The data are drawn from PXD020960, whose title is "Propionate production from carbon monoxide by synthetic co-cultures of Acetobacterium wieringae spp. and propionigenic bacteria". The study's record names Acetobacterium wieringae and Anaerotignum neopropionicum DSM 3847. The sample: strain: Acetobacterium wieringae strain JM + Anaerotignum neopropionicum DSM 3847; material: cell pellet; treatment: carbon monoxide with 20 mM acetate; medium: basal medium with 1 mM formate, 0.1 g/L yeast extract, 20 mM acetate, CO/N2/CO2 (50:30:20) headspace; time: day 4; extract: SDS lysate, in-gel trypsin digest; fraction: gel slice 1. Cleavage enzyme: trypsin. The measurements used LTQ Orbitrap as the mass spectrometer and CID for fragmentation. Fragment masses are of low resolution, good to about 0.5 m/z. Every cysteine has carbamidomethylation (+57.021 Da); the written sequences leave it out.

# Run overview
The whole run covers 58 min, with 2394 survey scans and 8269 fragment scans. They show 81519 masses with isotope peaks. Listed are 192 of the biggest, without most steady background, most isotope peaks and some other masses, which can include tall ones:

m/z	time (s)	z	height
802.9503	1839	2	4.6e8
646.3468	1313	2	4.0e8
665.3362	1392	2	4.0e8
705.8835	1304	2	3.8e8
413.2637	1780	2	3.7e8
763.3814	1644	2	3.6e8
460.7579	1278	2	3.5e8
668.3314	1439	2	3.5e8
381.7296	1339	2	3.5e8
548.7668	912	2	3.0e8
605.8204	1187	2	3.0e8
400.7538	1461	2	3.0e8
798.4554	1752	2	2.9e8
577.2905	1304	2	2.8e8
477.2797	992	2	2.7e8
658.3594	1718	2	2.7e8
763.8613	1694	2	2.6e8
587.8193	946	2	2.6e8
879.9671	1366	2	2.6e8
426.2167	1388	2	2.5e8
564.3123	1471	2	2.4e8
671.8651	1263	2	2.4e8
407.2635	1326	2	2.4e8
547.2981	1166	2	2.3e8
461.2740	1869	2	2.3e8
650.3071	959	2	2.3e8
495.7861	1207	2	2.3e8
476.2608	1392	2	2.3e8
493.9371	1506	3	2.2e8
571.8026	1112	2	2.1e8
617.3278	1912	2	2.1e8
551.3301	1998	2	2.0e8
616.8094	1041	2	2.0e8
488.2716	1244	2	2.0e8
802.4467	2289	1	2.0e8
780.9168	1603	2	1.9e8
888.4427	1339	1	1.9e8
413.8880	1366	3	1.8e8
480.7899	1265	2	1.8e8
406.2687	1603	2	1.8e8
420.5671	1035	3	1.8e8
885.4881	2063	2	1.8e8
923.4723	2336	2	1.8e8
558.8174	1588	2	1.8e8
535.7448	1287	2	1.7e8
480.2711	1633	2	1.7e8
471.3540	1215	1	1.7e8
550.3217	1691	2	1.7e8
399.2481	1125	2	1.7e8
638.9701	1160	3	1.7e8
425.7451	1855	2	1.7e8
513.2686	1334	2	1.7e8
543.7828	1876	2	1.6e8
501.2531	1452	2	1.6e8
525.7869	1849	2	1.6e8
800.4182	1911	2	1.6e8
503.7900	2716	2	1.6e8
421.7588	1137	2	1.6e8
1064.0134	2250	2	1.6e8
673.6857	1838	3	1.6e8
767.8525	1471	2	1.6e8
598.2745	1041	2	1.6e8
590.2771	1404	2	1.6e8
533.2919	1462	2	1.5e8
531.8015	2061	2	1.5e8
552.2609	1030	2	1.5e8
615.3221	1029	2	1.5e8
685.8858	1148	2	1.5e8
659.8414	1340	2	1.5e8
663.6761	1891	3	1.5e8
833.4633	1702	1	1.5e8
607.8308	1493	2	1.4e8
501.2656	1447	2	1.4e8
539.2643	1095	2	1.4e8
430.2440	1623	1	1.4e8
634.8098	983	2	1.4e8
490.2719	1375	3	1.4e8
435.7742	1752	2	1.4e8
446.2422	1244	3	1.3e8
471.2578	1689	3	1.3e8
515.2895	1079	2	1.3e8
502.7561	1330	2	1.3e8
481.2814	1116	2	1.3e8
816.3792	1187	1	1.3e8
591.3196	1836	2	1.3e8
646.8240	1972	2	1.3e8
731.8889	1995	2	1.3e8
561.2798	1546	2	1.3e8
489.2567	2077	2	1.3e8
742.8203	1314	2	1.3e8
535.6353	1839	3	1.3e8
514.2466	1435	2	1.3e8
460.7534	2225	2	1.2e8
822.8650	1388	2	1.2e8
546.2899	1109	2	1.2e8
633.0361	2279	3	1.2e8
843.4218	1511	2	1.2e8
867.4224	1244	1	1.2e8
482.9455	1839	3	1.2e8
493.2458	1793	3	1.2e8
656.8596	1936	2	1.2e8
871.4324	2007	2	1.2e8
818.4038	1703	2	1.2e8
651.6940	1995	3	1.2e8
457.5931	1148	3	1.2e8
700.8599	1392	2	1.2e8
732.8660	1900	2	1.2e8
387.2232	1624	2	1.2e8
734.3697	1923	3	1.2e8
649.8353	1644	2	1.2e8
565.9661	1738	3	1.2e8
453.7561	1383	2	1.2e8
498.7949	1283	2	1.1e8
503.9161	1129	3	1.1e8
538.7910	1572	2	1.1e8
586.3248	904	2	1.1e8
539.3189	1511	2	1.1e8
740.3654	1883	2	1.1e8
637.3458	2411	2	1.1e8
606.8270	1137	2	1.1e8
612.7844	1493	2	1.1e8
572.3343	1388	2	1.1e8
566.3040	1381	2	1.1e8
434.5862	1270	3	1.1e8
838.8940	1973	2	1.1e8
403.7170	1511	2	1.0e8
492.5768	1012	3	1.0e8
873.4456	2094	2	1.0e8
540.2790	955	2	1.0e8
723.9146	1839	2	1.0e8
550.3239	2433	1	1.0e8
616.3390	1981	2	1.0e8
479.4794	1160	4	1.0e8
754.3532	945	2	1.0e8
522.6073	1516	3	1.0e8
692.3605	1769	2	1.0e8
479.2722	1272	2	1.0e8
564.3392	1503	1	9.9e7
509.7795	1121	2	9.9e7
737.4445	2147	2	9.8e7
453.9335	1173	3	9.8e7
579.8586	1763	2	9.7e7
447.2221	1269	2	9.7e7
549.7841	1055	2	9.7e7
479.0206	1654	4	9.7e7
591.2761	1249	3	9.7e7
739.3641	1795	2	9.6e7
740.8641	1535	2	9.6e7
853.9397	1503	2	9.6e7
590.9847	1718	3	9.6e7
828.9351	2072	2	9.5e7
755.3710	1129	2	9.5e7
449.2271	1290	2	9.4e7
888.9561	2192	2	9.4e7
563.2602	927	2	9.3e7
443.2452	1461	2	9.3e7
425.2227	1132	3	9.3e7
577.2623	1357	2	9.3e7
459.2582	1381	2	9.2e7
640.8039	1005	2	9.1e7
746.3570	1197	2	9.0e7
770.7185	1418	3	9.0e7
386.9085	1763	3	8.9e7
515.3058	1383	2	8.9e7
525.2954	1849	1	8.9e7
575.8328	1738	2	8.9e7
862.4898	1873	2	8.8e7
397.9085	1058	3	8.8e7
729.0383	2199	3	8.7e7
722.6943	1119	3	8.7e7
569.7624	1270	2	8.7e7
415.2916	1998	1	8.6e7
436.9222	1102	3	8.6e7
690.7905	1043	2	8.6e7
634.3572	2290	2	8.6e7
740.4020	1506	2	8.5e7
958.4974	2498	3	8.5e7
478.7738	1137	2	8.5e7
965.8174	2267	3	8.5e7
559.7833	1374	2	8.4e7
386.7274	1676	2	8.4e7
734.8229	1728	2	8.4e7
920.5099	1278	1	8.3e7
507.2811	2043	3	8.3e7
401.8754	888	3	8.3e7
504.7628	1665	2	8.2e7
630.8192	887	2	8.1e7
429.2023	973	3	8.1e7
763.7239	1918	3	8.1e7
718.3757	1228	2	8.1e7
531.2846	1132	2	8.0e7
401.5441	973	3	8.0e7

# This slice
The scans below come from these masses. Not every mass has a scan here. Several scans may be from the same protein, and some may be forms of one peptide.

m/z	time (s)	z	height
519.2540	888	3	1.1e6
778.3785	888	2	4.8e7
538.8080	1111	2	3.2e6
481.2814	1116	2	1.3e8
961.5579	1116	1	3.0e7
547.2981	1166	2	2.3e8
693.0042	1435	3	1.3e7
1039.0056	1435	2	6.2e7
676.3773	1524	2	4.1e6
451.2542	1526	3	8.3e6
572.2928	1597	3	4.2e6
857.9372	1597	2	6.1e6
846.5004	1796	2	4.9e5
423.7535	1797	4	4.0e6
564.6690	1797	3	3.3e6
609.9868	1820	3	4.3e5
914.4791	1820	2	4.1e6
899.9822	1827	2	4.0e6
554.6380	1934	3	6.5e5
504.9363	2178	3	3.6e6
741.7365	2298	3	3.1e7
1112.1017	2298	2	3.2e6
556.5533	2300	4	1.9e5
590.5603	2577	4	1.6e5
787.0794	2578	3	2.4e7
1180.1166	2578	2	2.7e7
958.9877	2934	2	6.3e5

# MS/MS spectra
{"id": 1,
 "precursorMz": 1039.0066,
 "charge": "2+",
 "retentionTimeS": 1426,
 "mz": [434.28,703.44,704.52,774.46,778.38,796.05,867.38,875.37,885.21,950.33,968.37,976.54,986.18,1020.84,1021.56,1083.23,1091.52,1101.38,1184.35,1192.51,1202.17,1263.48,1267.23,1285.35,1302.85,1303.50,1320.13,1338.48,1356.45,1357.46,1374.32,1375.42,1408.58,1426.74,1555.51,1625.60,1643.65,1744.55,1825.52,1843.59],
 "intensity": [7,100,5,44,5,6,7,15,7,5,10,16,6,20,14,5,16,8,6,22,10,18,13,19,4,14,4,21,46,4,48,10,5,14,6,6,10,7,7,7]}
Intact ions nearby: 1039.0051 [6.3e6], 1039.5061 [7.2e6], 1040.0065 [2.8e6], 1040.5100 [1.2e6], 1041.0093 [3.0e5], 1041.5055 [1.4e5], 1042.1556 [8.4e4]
First choice: ATTTFEYATDTTAPTATVSK
Probability: 0.99
Protein: Clostridial hydrophobic W (FXB42_07820, A0A5D0WNU2)
Ions assigned: 434.28 y4, 703.44 y7, 704.52 y7 13C, 774.46 y8, 778.38 y15²⁺, 796.05 b7-H2O, 867.38 b8-H2O, 875.37 y9, 885.21 b8, 968.37 b9-H2O, 976.54 y10, 986.18 b9, 1083.23 b10-H2O, 1091.52 y11, 1101.38 b10, 1184.35 b11-H2O, 1192.51 y12, 1202.17 b11, 1263.48 y13, 1285.35 b12-H2O, 1303.50 b12, 1356.45 b13-H2O, 1357.46 b13-H2O 13C, 1374.32 b13, 1375.42 b13 13C, 1408.58 y14-H2O, 1426.74 y14, 1625.60 b16-H2O, 1643.65 b16, 1744.55 b17, 1843.59 b18

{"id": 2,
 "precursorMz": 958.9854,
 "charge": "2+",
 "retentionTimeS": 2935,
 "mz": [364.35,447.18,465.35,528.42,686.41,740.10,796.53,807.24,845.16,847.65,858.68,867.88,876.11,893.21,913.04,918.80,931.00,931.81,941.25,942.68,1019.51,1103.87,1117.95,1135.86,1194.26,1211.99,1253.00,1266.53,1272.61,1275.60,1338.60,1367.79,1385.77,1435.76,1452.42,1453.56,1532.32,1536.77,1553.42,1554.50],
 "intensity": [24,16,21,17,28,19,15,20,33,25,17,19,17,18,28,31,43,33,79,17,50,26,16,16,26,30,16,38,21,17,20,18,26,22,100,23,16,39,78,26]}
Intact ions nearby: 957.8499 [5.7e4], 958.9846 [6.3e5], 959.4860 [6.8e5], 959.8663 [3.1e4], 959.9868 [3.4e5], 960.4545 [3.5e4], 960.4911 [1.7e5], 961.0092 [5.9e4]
First choice: SVPTFLLNSGSYSVTPTF
Probability: 0.80
Protein: Clostridial hydrophobic W (FXB42_07820, A0A5D0WNU2), if the peptide is right
Ions assigned: 364.35 y3, 447.18 y4-H2O, 465.35 y4, 796.53 y7-H2O, 1266.53 b12, 1272.61 y12, 1367.79 y13-H2O, 1385.77 y13, 1435.76 b14-NH3, 1536.77 b15-NH3

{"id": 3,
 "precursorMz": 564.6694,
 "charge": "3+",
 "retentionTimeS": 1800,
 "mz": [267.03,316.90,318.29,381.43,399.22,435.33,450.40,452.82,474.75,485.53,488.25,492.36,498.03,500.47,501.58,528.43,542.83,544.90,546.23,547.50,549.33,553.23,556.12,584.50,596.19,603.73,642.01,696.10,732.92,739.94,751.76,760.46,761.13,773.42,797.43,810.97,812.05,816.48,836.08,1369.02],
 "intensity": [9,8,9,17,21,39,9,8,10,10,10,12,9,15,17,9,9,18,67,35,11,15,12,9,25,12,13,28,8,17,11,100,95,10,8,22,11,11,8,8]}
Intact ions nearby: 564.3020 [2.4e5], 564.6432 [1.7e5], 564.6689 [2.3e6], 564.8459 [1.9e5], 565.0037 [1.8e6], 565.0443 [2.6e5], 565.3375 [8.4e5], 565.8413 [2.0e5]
First choice: ATETVVTLKFDKLVK
Probability: 0.99
Protein: Clostridial hydrophobic W (FXB42_07820, A0A5D0WNU2)
Ions assigned: 399.22 b8-H2O²⁺, 546.23 y9²⁺ or b10²⁺, 596.19 y10²⁺, 603.73 b11²⁺, 696.10 y12²⁺, 760.46 y13²⁺, 773.42 b14²⁺, 797.43 b8-H2O, 810.97 y14²⁺

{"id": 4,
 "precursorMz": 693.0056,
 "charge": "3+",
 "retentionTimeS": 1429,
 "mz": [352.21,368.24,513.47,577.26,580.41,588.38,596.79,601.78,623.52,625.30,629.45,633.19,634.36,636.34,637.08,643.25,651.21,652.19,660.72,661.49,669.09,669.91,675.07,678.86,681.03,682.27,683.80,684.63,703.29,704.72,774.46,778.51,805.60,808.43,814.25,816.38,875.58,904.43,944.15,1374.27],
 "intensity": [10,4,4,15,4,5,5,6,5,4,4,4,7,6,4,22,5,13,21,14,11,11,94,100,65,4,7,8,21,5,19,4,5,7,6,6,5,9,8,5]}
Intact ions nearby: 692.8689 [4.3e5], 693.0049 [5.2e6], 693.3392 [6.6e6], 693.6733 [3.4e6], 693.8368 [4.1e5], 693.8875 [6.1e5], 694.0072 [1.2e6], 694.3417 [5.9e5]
Same neutral mass as scan 1, in a different charge state and at about the same time. Recurring here: scan 1's y7, y8 and y9.
First choice: ATTTFEYATDTTAPTATVSK
Probability: 0.90
Protein: Clostridial hydrophobic W (FXB42_07820, A0A5D0WNU2)
Ions assigned: 352.21 y7²⁺, 596.79 y12²⁺, 601.78 b11²⁺, 633.19 b6-H2O, 643.25 b12-H2O²⁺, 651.21 b6, 652.19 b12²⁺, 678.86 b13-H2O²⁺, 703.29 y7, 704.72 y14-H2O²⁺, 774.46 y8, 814.25 b7, 875.58 y9

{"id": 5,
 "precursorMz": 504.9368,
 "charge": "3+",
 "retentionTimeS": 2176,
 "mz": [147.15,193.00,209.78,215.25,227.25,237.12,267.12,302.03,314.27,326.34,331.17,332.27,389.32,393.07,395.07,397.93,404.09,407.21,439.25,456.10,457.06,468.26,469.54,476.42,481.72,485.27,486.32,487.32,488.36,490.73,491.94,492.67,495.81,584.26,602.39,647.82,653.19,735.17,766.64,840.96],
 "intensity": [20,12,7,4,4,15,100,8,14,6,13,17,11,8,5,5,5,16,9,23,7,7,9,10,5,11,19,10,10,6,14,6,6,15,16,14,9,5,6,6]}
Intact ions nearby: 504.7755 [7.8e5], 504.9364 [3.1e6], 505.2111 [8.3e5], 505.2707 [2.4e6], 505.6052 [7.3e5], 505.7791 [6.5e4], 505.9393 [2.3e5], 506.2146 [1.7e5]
First choice: TVTFFDTVAPTVSK
Probability: 0.60
Protein: Clostridial hydrophobic W (FXB42_07820, A0A5D0WNU2), if the peptide is right
Ions assigned: 147.15 y1, 302.03 b3 or y6²⁺, 397.93 b7-H2O²⁺, 456.10 b8²⁺, 491.94 b9²⁺, 602.39 y6, 647.82 y12-H2O²⁺

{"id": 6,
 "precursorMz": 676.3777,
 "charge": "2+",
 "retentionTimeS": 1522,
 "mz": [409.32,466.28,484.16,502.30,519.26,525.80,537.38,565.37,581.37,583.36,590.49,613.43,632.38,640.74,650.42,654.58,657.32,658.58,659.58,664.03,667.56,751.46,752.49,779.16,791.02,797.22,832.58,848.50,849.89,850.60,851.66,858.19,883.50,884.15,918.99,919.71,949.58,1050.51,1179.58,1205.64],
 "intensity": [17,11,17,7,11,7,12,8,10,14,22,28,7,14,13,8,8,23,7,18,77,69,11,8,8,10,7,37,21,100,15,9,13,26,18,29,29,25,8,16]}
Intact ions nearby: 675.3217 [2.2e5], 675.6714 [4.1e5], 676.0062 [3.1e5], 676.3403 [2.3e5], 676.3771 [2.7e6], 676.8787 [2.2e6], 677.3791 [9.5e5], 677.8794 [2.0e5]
First choice: ATETVVTLKFDK
Probability: 0.99
Protein: Clostridial hydrophobic W (FXB42_07820, A0A5D0WNU2)
Ions assigned: 409.32 y3, 502.30 b5, 519.26 y4-H2O, 525.80 y9²⁺, 537.38 y4, 581.37 y10-H2O²⁺, 583.36 b6-H2O, 590.49 y10²⁺, 632.38 y5-H2O, 650.42 y5, 667.56 p-H2O²⁺, 751.46 y6, 752.49 y6 13C, 832.58 y7-H2O, 850.60 y7, 851.66 y7 13C, 949.58 y8, 1050.51 y9, 1179.58 y10, 1205.64 b11

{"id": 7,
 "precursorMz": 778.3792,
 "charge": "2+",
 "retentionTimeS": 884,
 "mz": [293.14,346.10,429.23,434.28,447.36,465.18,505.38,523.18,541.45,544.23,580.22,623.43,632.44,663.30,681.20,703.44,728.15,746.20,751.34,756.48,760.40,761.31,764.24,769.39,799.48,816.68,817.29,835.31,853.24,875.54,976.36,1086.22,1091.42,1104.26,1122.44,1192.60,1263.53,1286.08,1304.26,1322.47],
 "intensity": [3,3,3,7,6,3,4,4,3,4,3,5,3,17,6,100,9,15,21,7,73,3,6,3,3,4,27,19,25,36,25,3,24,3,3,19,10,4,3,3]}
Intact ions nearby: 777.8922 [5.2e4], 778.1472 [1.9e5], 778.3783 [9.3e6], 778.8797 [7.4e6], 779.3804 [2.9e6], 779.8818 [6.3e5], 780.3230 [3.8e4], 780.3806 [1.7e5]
Compared with scan 4, this peptide measures about 521.25 Da lighter. Recurring here: scan 4's y7 and y9. Moved by the same mass: that scan's b7 to 293.14 (b2 here).
First choice: EYATDTTAPTATVSK
Probability: 0.99
Protein: Clostridial hydrophobic W (FXB42_07820, A0A5D0WNU2)
Ions assigned: 293.14 b2, 346.10 b3-H2O, 429.23 y9-H2O²⁺, 434.28 y4, 465.18 b4, 505.38 y5, 580.22 b5, 632.44 y13²⁺, 663.30 b6-H2O, 681.20 b6, 703.44 y7, 756.48 y8-H2O, 764.24 b7-H2O, 769.39 p-H2O²⁺, 835.31 b8-H2O, 853.24 b8, 875.54 y9, 976.36 y10, 1091.42 y11, 1122.44 b11, 1192.60 y12, 1263.53 y13, 1322.47 b13

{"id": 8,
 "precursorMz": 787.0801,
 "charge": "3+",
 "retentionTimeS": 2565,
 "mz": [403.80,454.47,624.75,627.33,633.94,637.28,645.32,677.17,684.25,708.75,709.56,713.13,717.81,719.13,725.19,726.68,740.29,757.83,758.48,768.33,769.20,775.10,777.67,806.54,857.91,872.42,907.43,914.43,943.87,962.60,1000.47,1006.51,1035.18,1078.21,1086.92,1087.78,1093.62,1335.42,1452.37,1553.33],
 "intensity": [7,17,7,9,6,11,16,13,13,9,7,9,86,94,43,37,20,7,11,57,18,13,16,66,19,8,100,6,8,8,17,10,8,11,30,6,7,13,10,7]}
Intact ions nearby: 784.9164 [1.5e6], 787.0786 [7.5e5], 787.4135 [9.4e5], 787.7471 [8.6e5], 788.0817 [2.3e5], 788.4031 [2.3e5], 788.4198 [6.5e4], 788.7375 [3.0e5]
First choice: SVPTFLLNSGSYSVTPTFVAGSK
Probability: 0.90
Protein: Clostridial hydrophobic W (FXB42_07820, A0A5D0WNU2)
Ions assigned: 403.80 y8²⁺, 454.47 y9²⁺, 624.75 b12-H2O²⁺, 627.33 b6-H2O, 633.94 b12²⁺, 645.32 b6, 677.17 b13²⁺, 717.81 b14-H2O²⁺, 726.68 b14²⁺, 758.48 b7, 768.33 b15-H2O²⁺, 777.67 b15²⁺, 806.54 y8, 857.91 y17²⁺, 872.42 b8, 907.43 y9, 914.43 y18²⁺, 1006.51 y10, 1035.18 b20²⁺, 1078.21 y21-H2O²⁺, 1086.92 y21²⁺, 1093.62 y11

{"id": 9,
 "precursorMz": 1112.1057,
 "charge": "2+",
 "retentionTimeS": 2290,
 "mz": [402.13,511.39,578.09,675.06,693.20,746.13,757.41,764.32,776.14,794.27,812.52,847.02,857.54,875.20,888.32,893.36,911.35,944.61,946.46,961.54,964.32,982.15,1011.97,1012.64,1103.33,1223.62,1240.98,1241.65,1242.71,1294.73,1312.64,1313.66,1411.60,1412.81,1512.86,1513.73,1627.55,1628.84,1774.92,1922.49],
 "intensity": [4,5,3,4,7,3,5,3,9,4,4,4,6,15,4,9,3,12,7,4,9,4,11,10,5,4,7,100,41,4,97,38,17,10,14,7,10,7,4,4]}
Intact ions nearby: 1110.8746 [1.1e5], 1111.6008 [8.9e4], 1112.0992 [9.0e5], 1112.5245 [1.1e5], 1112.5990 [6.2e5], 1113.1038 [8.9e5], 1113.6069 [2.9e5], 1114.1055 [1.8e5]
First choice: TVTFFDTVAPTVSKVEVTGPK
Probability: 0.99
Protein: Clostridial hydrophobic W (FXB42_07820, A0A5D0WNU2)
Ions assigned: 402.13 y4, 578.09 b5-H2O, 693.20 b6-H2O, 794.27 b7-H2O, 812.52 b7, 857.54 y8, 888.32 y17²⁺, 893.36 b8-H2O, 911.35 b8, 944.61 y9, 961.54 y18²⁺, 964.32 b9-H2O, 1011.97 y19²⁺, 1103.33 p-H2O²⁺, 1223.62 y12-H2O, 1241.65 y12, 1242.71 y12 13C, 1294.73 y13-H2O, 1312.64 y13, 1313.66 y13 13C, 1411.60 y14, 1512.86 y15, 1513.73 y15 13C, 1627.55 y16, 1774.92 y17

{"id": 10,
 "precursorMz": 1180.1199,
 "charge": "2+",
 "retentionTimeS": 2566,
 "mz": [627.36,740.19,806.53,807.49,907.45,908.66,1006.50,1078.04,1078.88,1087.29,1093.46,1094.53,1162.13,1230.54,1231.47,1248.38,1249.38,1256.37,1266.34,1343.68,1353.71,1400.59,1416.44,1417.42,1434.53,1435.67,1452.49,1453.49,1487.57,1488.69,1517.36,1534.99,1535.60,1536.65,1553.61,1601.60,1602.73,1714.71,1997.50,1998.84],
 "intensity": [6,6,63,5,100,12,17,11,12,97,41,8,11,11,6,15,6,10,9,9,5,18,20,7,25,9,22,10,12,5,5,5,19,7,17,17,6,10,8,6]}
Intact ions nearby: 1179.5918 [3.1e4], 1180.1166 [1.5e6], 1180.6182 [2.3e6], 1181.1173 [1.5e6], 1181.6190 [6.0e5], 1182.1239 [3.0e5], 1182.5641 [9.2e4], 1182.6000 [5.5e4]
The same neutral mass as scan 8, at another charge and at about the same time. Recurring here: scan 8's y8, y9, y10, y11 and y21²⁺.
First choice: SVPTFLLNSGSYSVTPTFVAGSK
Probability: 0.99
Protein: Clostridial hydrophobic W (FXB42_07820, A0A5D0WNU2)
Ions assigned: 627.36 b6-H2O, 740.19 b7-H2O, 806.53 y8, 807.49 y8 13C, 907.45 y9, 1006.50 y10, 1078.04 y21-H2O²⁺, 1087.29 y21²⁺, 1093.46 y11, 1094.53 y11 13C, 1248.38 b12-H2O, 1256.37 y12, 1266.34 b12, 1343.68 y13, 1353.71 b13, 1400.59 y14, 1434.53 b14-H2O, 1452.49 b14, 1453.49 b14 13C, 1487.57 y15, 1488.69 y15 13C, 1535.60 b15-H2O, 1553.61 b15, 1601.60 y16, 1602.73 y16 13C, 1714.71 y17

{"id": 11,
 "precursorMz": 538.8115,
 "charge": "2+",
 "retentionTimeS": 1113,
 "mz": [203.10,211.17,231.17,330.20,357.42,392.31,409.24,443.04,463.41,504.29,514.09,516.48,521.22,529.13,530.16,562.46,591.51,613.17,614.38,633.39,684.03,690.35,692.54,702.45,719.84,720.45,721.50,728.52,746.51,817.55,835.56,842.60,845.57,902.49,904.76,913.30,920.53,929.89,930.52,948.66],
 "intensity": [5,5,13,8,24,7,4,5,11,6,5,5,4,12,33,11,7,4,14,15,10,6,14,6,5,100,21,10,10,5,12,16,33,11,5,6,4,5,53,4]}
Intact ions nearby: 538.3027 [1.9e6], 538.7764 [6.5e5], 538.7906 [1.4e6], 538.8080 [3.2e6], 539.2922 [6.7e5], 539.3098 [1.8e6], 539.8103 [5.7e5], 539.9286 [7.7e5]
First choice: RVTFSEPIK
Probability: 0.99
Protein: Clostridial hydrophobic W (FXB42_07820, A0A5D0WNU2)
Ions assigned: 357.42 y3 or b3, 504.29 b4, 530.16 p-H2O²⁺, 591.51 b5, 692.54 a6, 720.45 y6, 721.50 y6 13C, 817.55 b7, 902.49 y8-H2O or a8, 920.53 y8, 930.52 b8

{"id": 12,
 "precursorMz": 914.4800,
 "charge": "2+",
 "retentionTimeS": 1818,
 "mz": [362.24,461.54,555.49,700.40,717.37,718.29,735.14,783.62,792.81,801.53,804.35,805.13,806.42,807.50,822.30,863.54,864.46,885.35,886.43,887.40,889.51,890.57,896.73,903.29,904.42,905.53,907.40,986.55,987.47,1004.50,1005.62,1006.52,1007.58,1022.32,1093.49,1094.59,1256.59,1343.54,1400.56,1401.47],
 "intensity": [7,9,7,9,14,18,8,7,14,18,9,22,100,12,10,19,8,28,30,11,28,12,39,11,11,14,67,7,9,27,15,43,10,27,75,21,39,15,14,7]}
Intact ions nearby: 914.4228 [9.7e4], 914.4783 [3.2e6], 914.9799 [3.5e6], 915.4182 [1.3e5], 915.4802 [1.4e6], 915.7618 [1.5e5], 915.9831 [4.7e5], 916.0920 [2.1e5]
Against scan 8, this peptide measures about 531.27 Da lighter. The peaks in common include that scan's y8, y9, y10 and y11.
First choice: LLNSGSYSVTPTFVAGSK
Probability: 0.99
Protein: Clostridial hydrophobic W (FXB42_07820, A0A5D0WNU2)
Ions assigned: 362.24 y4, 555.49 b6-NH3, 717.37 b7-H2O, 718.29 b7-NH3, 735.14 b7, 801.53 y16²⁺, 804.35 b8-H2O, 805.13 b8-NH3, 806.42 y8, 807.50 y8 13C, 822.30 b8, 903.29 b9-H2O, 904.42 b9-NH3, 905.53 p-H2O²⁺, 907.40 y9, 1004.50 b10-H2O, 1005.62 b10-H2O 13C, 1006.52 y10, 1007.58 y10 13C, 1022.32 b10, 1093.49 y11, 1094.59 y11 13C, 1256.59 y12, 1343.54 y13, 1400.56 y14, 1401.47 y14 13C

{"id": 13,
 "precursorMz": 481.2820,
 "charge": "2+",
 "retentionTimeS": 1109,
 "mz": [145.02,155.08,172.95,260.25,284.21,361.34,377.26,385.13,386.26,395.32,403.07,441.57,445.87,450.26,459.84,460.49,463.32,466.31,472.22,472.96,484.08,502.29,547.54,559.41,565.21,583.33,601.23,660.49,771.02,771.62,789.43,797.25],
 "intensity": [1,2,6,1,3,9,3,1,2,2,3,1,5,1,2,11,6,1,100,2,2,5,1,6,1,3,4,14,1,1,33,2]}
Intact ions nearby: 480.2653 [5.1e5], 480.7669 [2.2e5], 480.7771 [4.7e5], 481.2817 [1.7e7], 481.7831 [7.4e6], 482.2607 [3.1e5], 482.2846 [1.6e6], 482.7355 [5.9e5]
Compared with scan 6, this peptide measures about 390.19 Da lighter. The peaks in common include scan 6's b5. Shifted by that mass: that scan's y6 to 361.34 (y3 here), y7 to 460.49 (y4 here), y8 to 559.41 (y5 here), y9 to 660.49 (y6 here), y10 to 789.43 (y7 here).
First choice: ATETVVTLK
Probability: 0.99
Protein: Clostridial hydrophobic W (FXB42_07820, A0A5D0WNU2)
Ions assigned: 172.95 b2, 284.21 b3-H2O, 361.34 y3, 395.32 y7²⁺, 403.07 b4, 445.87 y8²⁺, 460.49 y4, 472.22 p-H2O²⁺, 502.29 b5, 559.41 y5, 583.33 b6-H2O, 601.23 b6, 660.49 y6, 789.43 y7, 797.25 b8-H2O

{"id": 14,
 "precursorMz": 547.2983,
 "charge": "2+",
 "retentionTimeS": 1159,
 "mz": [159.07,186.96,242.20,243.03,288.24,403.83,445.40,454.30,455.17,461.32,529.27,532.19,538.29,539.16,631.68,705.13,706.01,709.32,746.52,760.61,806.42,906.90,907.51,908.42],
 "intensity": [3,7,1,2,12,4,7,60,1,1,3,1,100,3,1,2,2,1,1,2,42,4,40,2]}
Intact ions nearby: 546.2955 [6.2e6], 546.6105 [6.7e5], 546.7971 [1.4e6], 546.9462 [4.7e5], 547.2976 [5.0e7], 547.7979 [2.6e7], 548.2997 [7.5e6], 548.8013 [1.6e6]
Against scan 12, the neutral mass is about 734.36 Da lighter. Recurring here: scan 12's y8 and y9. Shifted by that mass: that scan's b10 to 288.24 (b3 here).
First choice: SVTPTFVAGSK
Probability: 0.80
Protein: Clostridial hydrophobic W (FXB42_07820, A0A5D0WNU2), if the peptide is right
Ions assigned: 159.07 a2, 186.96 b2, 288.24 b3, 403.83 y8²⁺, 445.40 y9-H2O²⁺, 454.30 y9²⁺, 538.29 p-H2O²⁺, 806.42 y8, 907.51 y9, 908.42 y9 13C

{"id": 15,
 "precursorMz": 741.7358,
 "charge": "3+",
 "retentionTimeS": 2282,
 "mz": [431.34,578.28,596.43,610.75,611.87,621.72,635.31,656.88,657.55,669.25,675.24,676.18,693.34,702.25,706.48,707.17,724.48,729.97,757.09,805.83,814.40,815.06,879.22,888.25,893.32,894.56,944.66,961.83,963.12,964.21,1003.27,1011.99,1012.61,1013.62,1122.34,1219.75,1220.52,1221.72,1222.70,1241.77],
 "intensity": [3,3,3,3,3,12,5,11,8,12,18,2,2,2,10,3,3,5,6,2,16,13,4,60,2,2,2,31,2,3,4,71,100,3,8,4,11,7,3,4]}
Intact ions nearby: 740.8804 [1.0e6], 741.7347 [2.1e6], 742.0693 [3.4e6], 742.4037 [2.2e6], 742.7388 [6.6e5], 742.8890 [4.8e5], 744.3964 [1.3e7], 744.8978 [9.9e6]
Same neutral mass as scan 9, at another charge and at about the same time. The peaks in common include scan 9's y9, y12, y17²⁺ and y19²⁺.
First choice: TVTFFDTVAPTVSKVEVTGPK
Probability: 0.90
Protein: Clostridial hydrophobic W (FXB42_07820, A0A5D0WNU2)
Ions assigned: 431.34 b4-H2O, 578.28 b5-H2O, 596.43 b5, 621.72 y12²⁺, 656.88 y13²⁺, 669.25 y19-H2O³⁺, 675.24 y19³⁺ or b13-H2O²⁺, 706.48 y14²⁺, 757.09 y15²⁺, 814.40 y16²⁺, 888.25 y17²⁺, 944.66 y9, 961.83 y18²⁺ or b18²⁺, 1011.99 y19²⁺, 1241.77 y12

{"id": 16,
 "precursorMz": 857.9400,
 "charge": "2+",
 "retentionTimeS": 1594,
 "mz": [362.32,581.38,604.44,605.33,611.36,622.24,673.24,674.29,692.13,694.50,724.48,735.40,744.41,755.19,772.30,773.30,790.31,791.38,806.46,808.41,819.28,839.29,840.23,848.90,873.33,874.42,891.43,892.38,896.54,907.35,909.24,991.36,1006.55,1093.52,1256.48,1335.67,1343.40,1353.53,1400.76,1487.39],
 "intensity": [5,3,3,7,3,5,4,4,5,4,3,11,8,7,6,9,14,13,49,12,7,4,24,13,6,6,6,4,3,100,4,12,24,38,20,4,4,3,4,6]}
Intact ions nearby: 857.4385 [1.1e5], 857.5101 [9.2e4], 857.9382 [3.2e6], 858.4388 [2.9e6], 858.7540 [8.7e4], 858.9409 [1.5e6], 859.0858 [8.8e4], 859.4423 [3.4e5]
Against scan 12, this peptide measures about 113.08 Da lighter. The peaks in common include scan 12's y4, y8, y9, y11, y12 and y14. Moved by the same mass: that scan's b7 to 622.24 (b6 here), b10 to 909.24 (b9 here).
First choice: LNSGSYSVTPTFVAGSK
Probability: 0.99
Protein: Clostridial hydrophobic W (FXB42_07820, A0A5D0WNU2)
Ions assigned: 362.32 y4, 604.44 b6-H2O, 605.33 b6-NH3, 622.24 b6, 735.40 y15-H2O²⁺, 744.41 y15²⁺, 790.31 b8-H2O, 806.46 y8, 808.41 b8, 848.90 p-H2O²⁺, 891.43 b9-H2O, 907.35 y9, 909.24 b9, 1006.55 y10 or b10, 1093.52 y11, 1256.48 y12, 1335.67 b13-H2O, 1353.53 b13, 1400.76 y14

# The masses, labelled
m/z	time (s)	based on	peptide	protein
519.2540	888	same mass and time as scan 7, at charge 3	EYATDTTAPTATVSK	Clostridial hydrophobic W (A0A5D0WNU2)
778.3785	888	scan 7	EYATDTTAPTATVSK	Clostridial hydrophobic W (A0A5D0WNU2)
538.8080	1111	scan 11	RVTFSEPIK	Clostridial hydrophobic W (A0A5D0WNU2)
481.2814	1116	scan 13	ATETVVTLK	Clostridial hydrophobic W (A0A5D0WNU2)
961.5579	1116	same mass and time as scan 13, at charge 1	ATETVVTLK	Clostridial hydrophobic W (A0A5D0WNU2)
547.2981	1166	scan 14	SVTPTFVAGSK (uncertain)	Clostridial hydrophobic W (A0A5D0WNU2), if the peptide is right
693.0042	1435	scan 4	ATTTFEYATDTTAPTATVSK	Clostridial hydrophobic W (A0A5D0WNU2)
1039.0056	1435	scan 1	ATTTFEYATDTTAPTATVSK	Clostridial hydrophobic W (A0A5D0WNU2)
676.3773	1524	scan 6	ATETVVTLKFDK	Clostridial hydrophobic W (A0A5D0WNU2)
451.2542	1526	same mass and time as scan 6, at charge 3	ATETVVTLKFDK	Clostridial hydrophobic W (A0A5D0WNU2)
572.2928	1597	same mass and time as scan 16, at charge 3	LNSGSYSVTPTFVAGSK	Clostridial hydrophobic W (A0A5D0WNU2)
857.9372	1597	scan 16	LNSGSYSVTPTFVAGSK	Clostridial hydrophobic W (A0A5D0WNU2)
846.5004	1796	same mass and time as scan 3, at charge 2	ATETVVTLKFDKLVK	Clostridial hydrophobic W (A0A5D0WNU2)
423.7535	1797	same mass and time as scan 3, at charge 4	ATETVVTLKFDKLVK	Clostridial hydrophobic W (A0A5D0WNU2)
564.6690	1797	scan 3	ATETVVTLKFDKLVK	Clostridial hydrophobic W (A0A5D0WNU2)
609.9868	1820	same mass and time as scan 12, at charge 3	LLNSGSYSVTPTFVAGSK	Clostridial hydrophobic W (A0A5D0WNU2)
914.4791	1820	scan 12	LLNSGSYSVTPTFVAGSK	Clostridial hydrophobic W (A0A5D0WNU2)
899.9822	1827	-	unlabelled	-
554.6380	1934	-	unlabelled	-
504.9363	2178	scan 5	TVTFFDTVAPTVSK (uncertain)	Clostridial hydrophobic W (A0A5D0WNU2), if the peptide is right
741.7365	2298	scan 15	TVTFFDTVAPTVSKVEVTGPK	Clostridial hydrophobic W (A0A5D0WNU2)
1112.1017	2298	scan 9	TVTFFDTVAPTVSKVEVTGPK	Clostridial hydrophobic W (A0A5D0WNU2)
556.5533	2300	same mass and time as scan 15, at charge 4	TVTFFDTVAPTVSKVEVTGPK	Clostridial hydrophobic W (A0A5D0WNU2)
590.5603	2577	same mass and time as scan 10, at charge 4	SVPTFLLNSGSYSVTPTFVAGSK	Clostridial hydrophobic W (A0A5D0WNU2)
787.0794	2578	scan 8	SVPTFLLNSGSYSVTPTFVAGSK	Clostridial hydrophobic W (A0A5D0WNU2)
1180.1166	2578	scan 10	SVPTFLLNSGSYSVTPTFVAGSK	Clostridial hydrophobic W (A0A5D0WNU2)
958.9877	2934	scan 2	SVPTFLLNSGSYSVTPTF (uncertain)	Clostridial hydrophobic W (A0A5D0WNU2), if the peptide is right

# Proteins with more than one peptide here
- Scans 1, 3, 4, 6, 7, 8, 9, 10, 11, 12, 13, 15 and 16: 10 peptides of Clostridial hydrophobic W (FXB42_07820, A0A5D0WNU2). These scans cover residues 344-364, 367-398 and 431-465 of its 1113 residues. Scans 2, 5 and 14 may belong here too.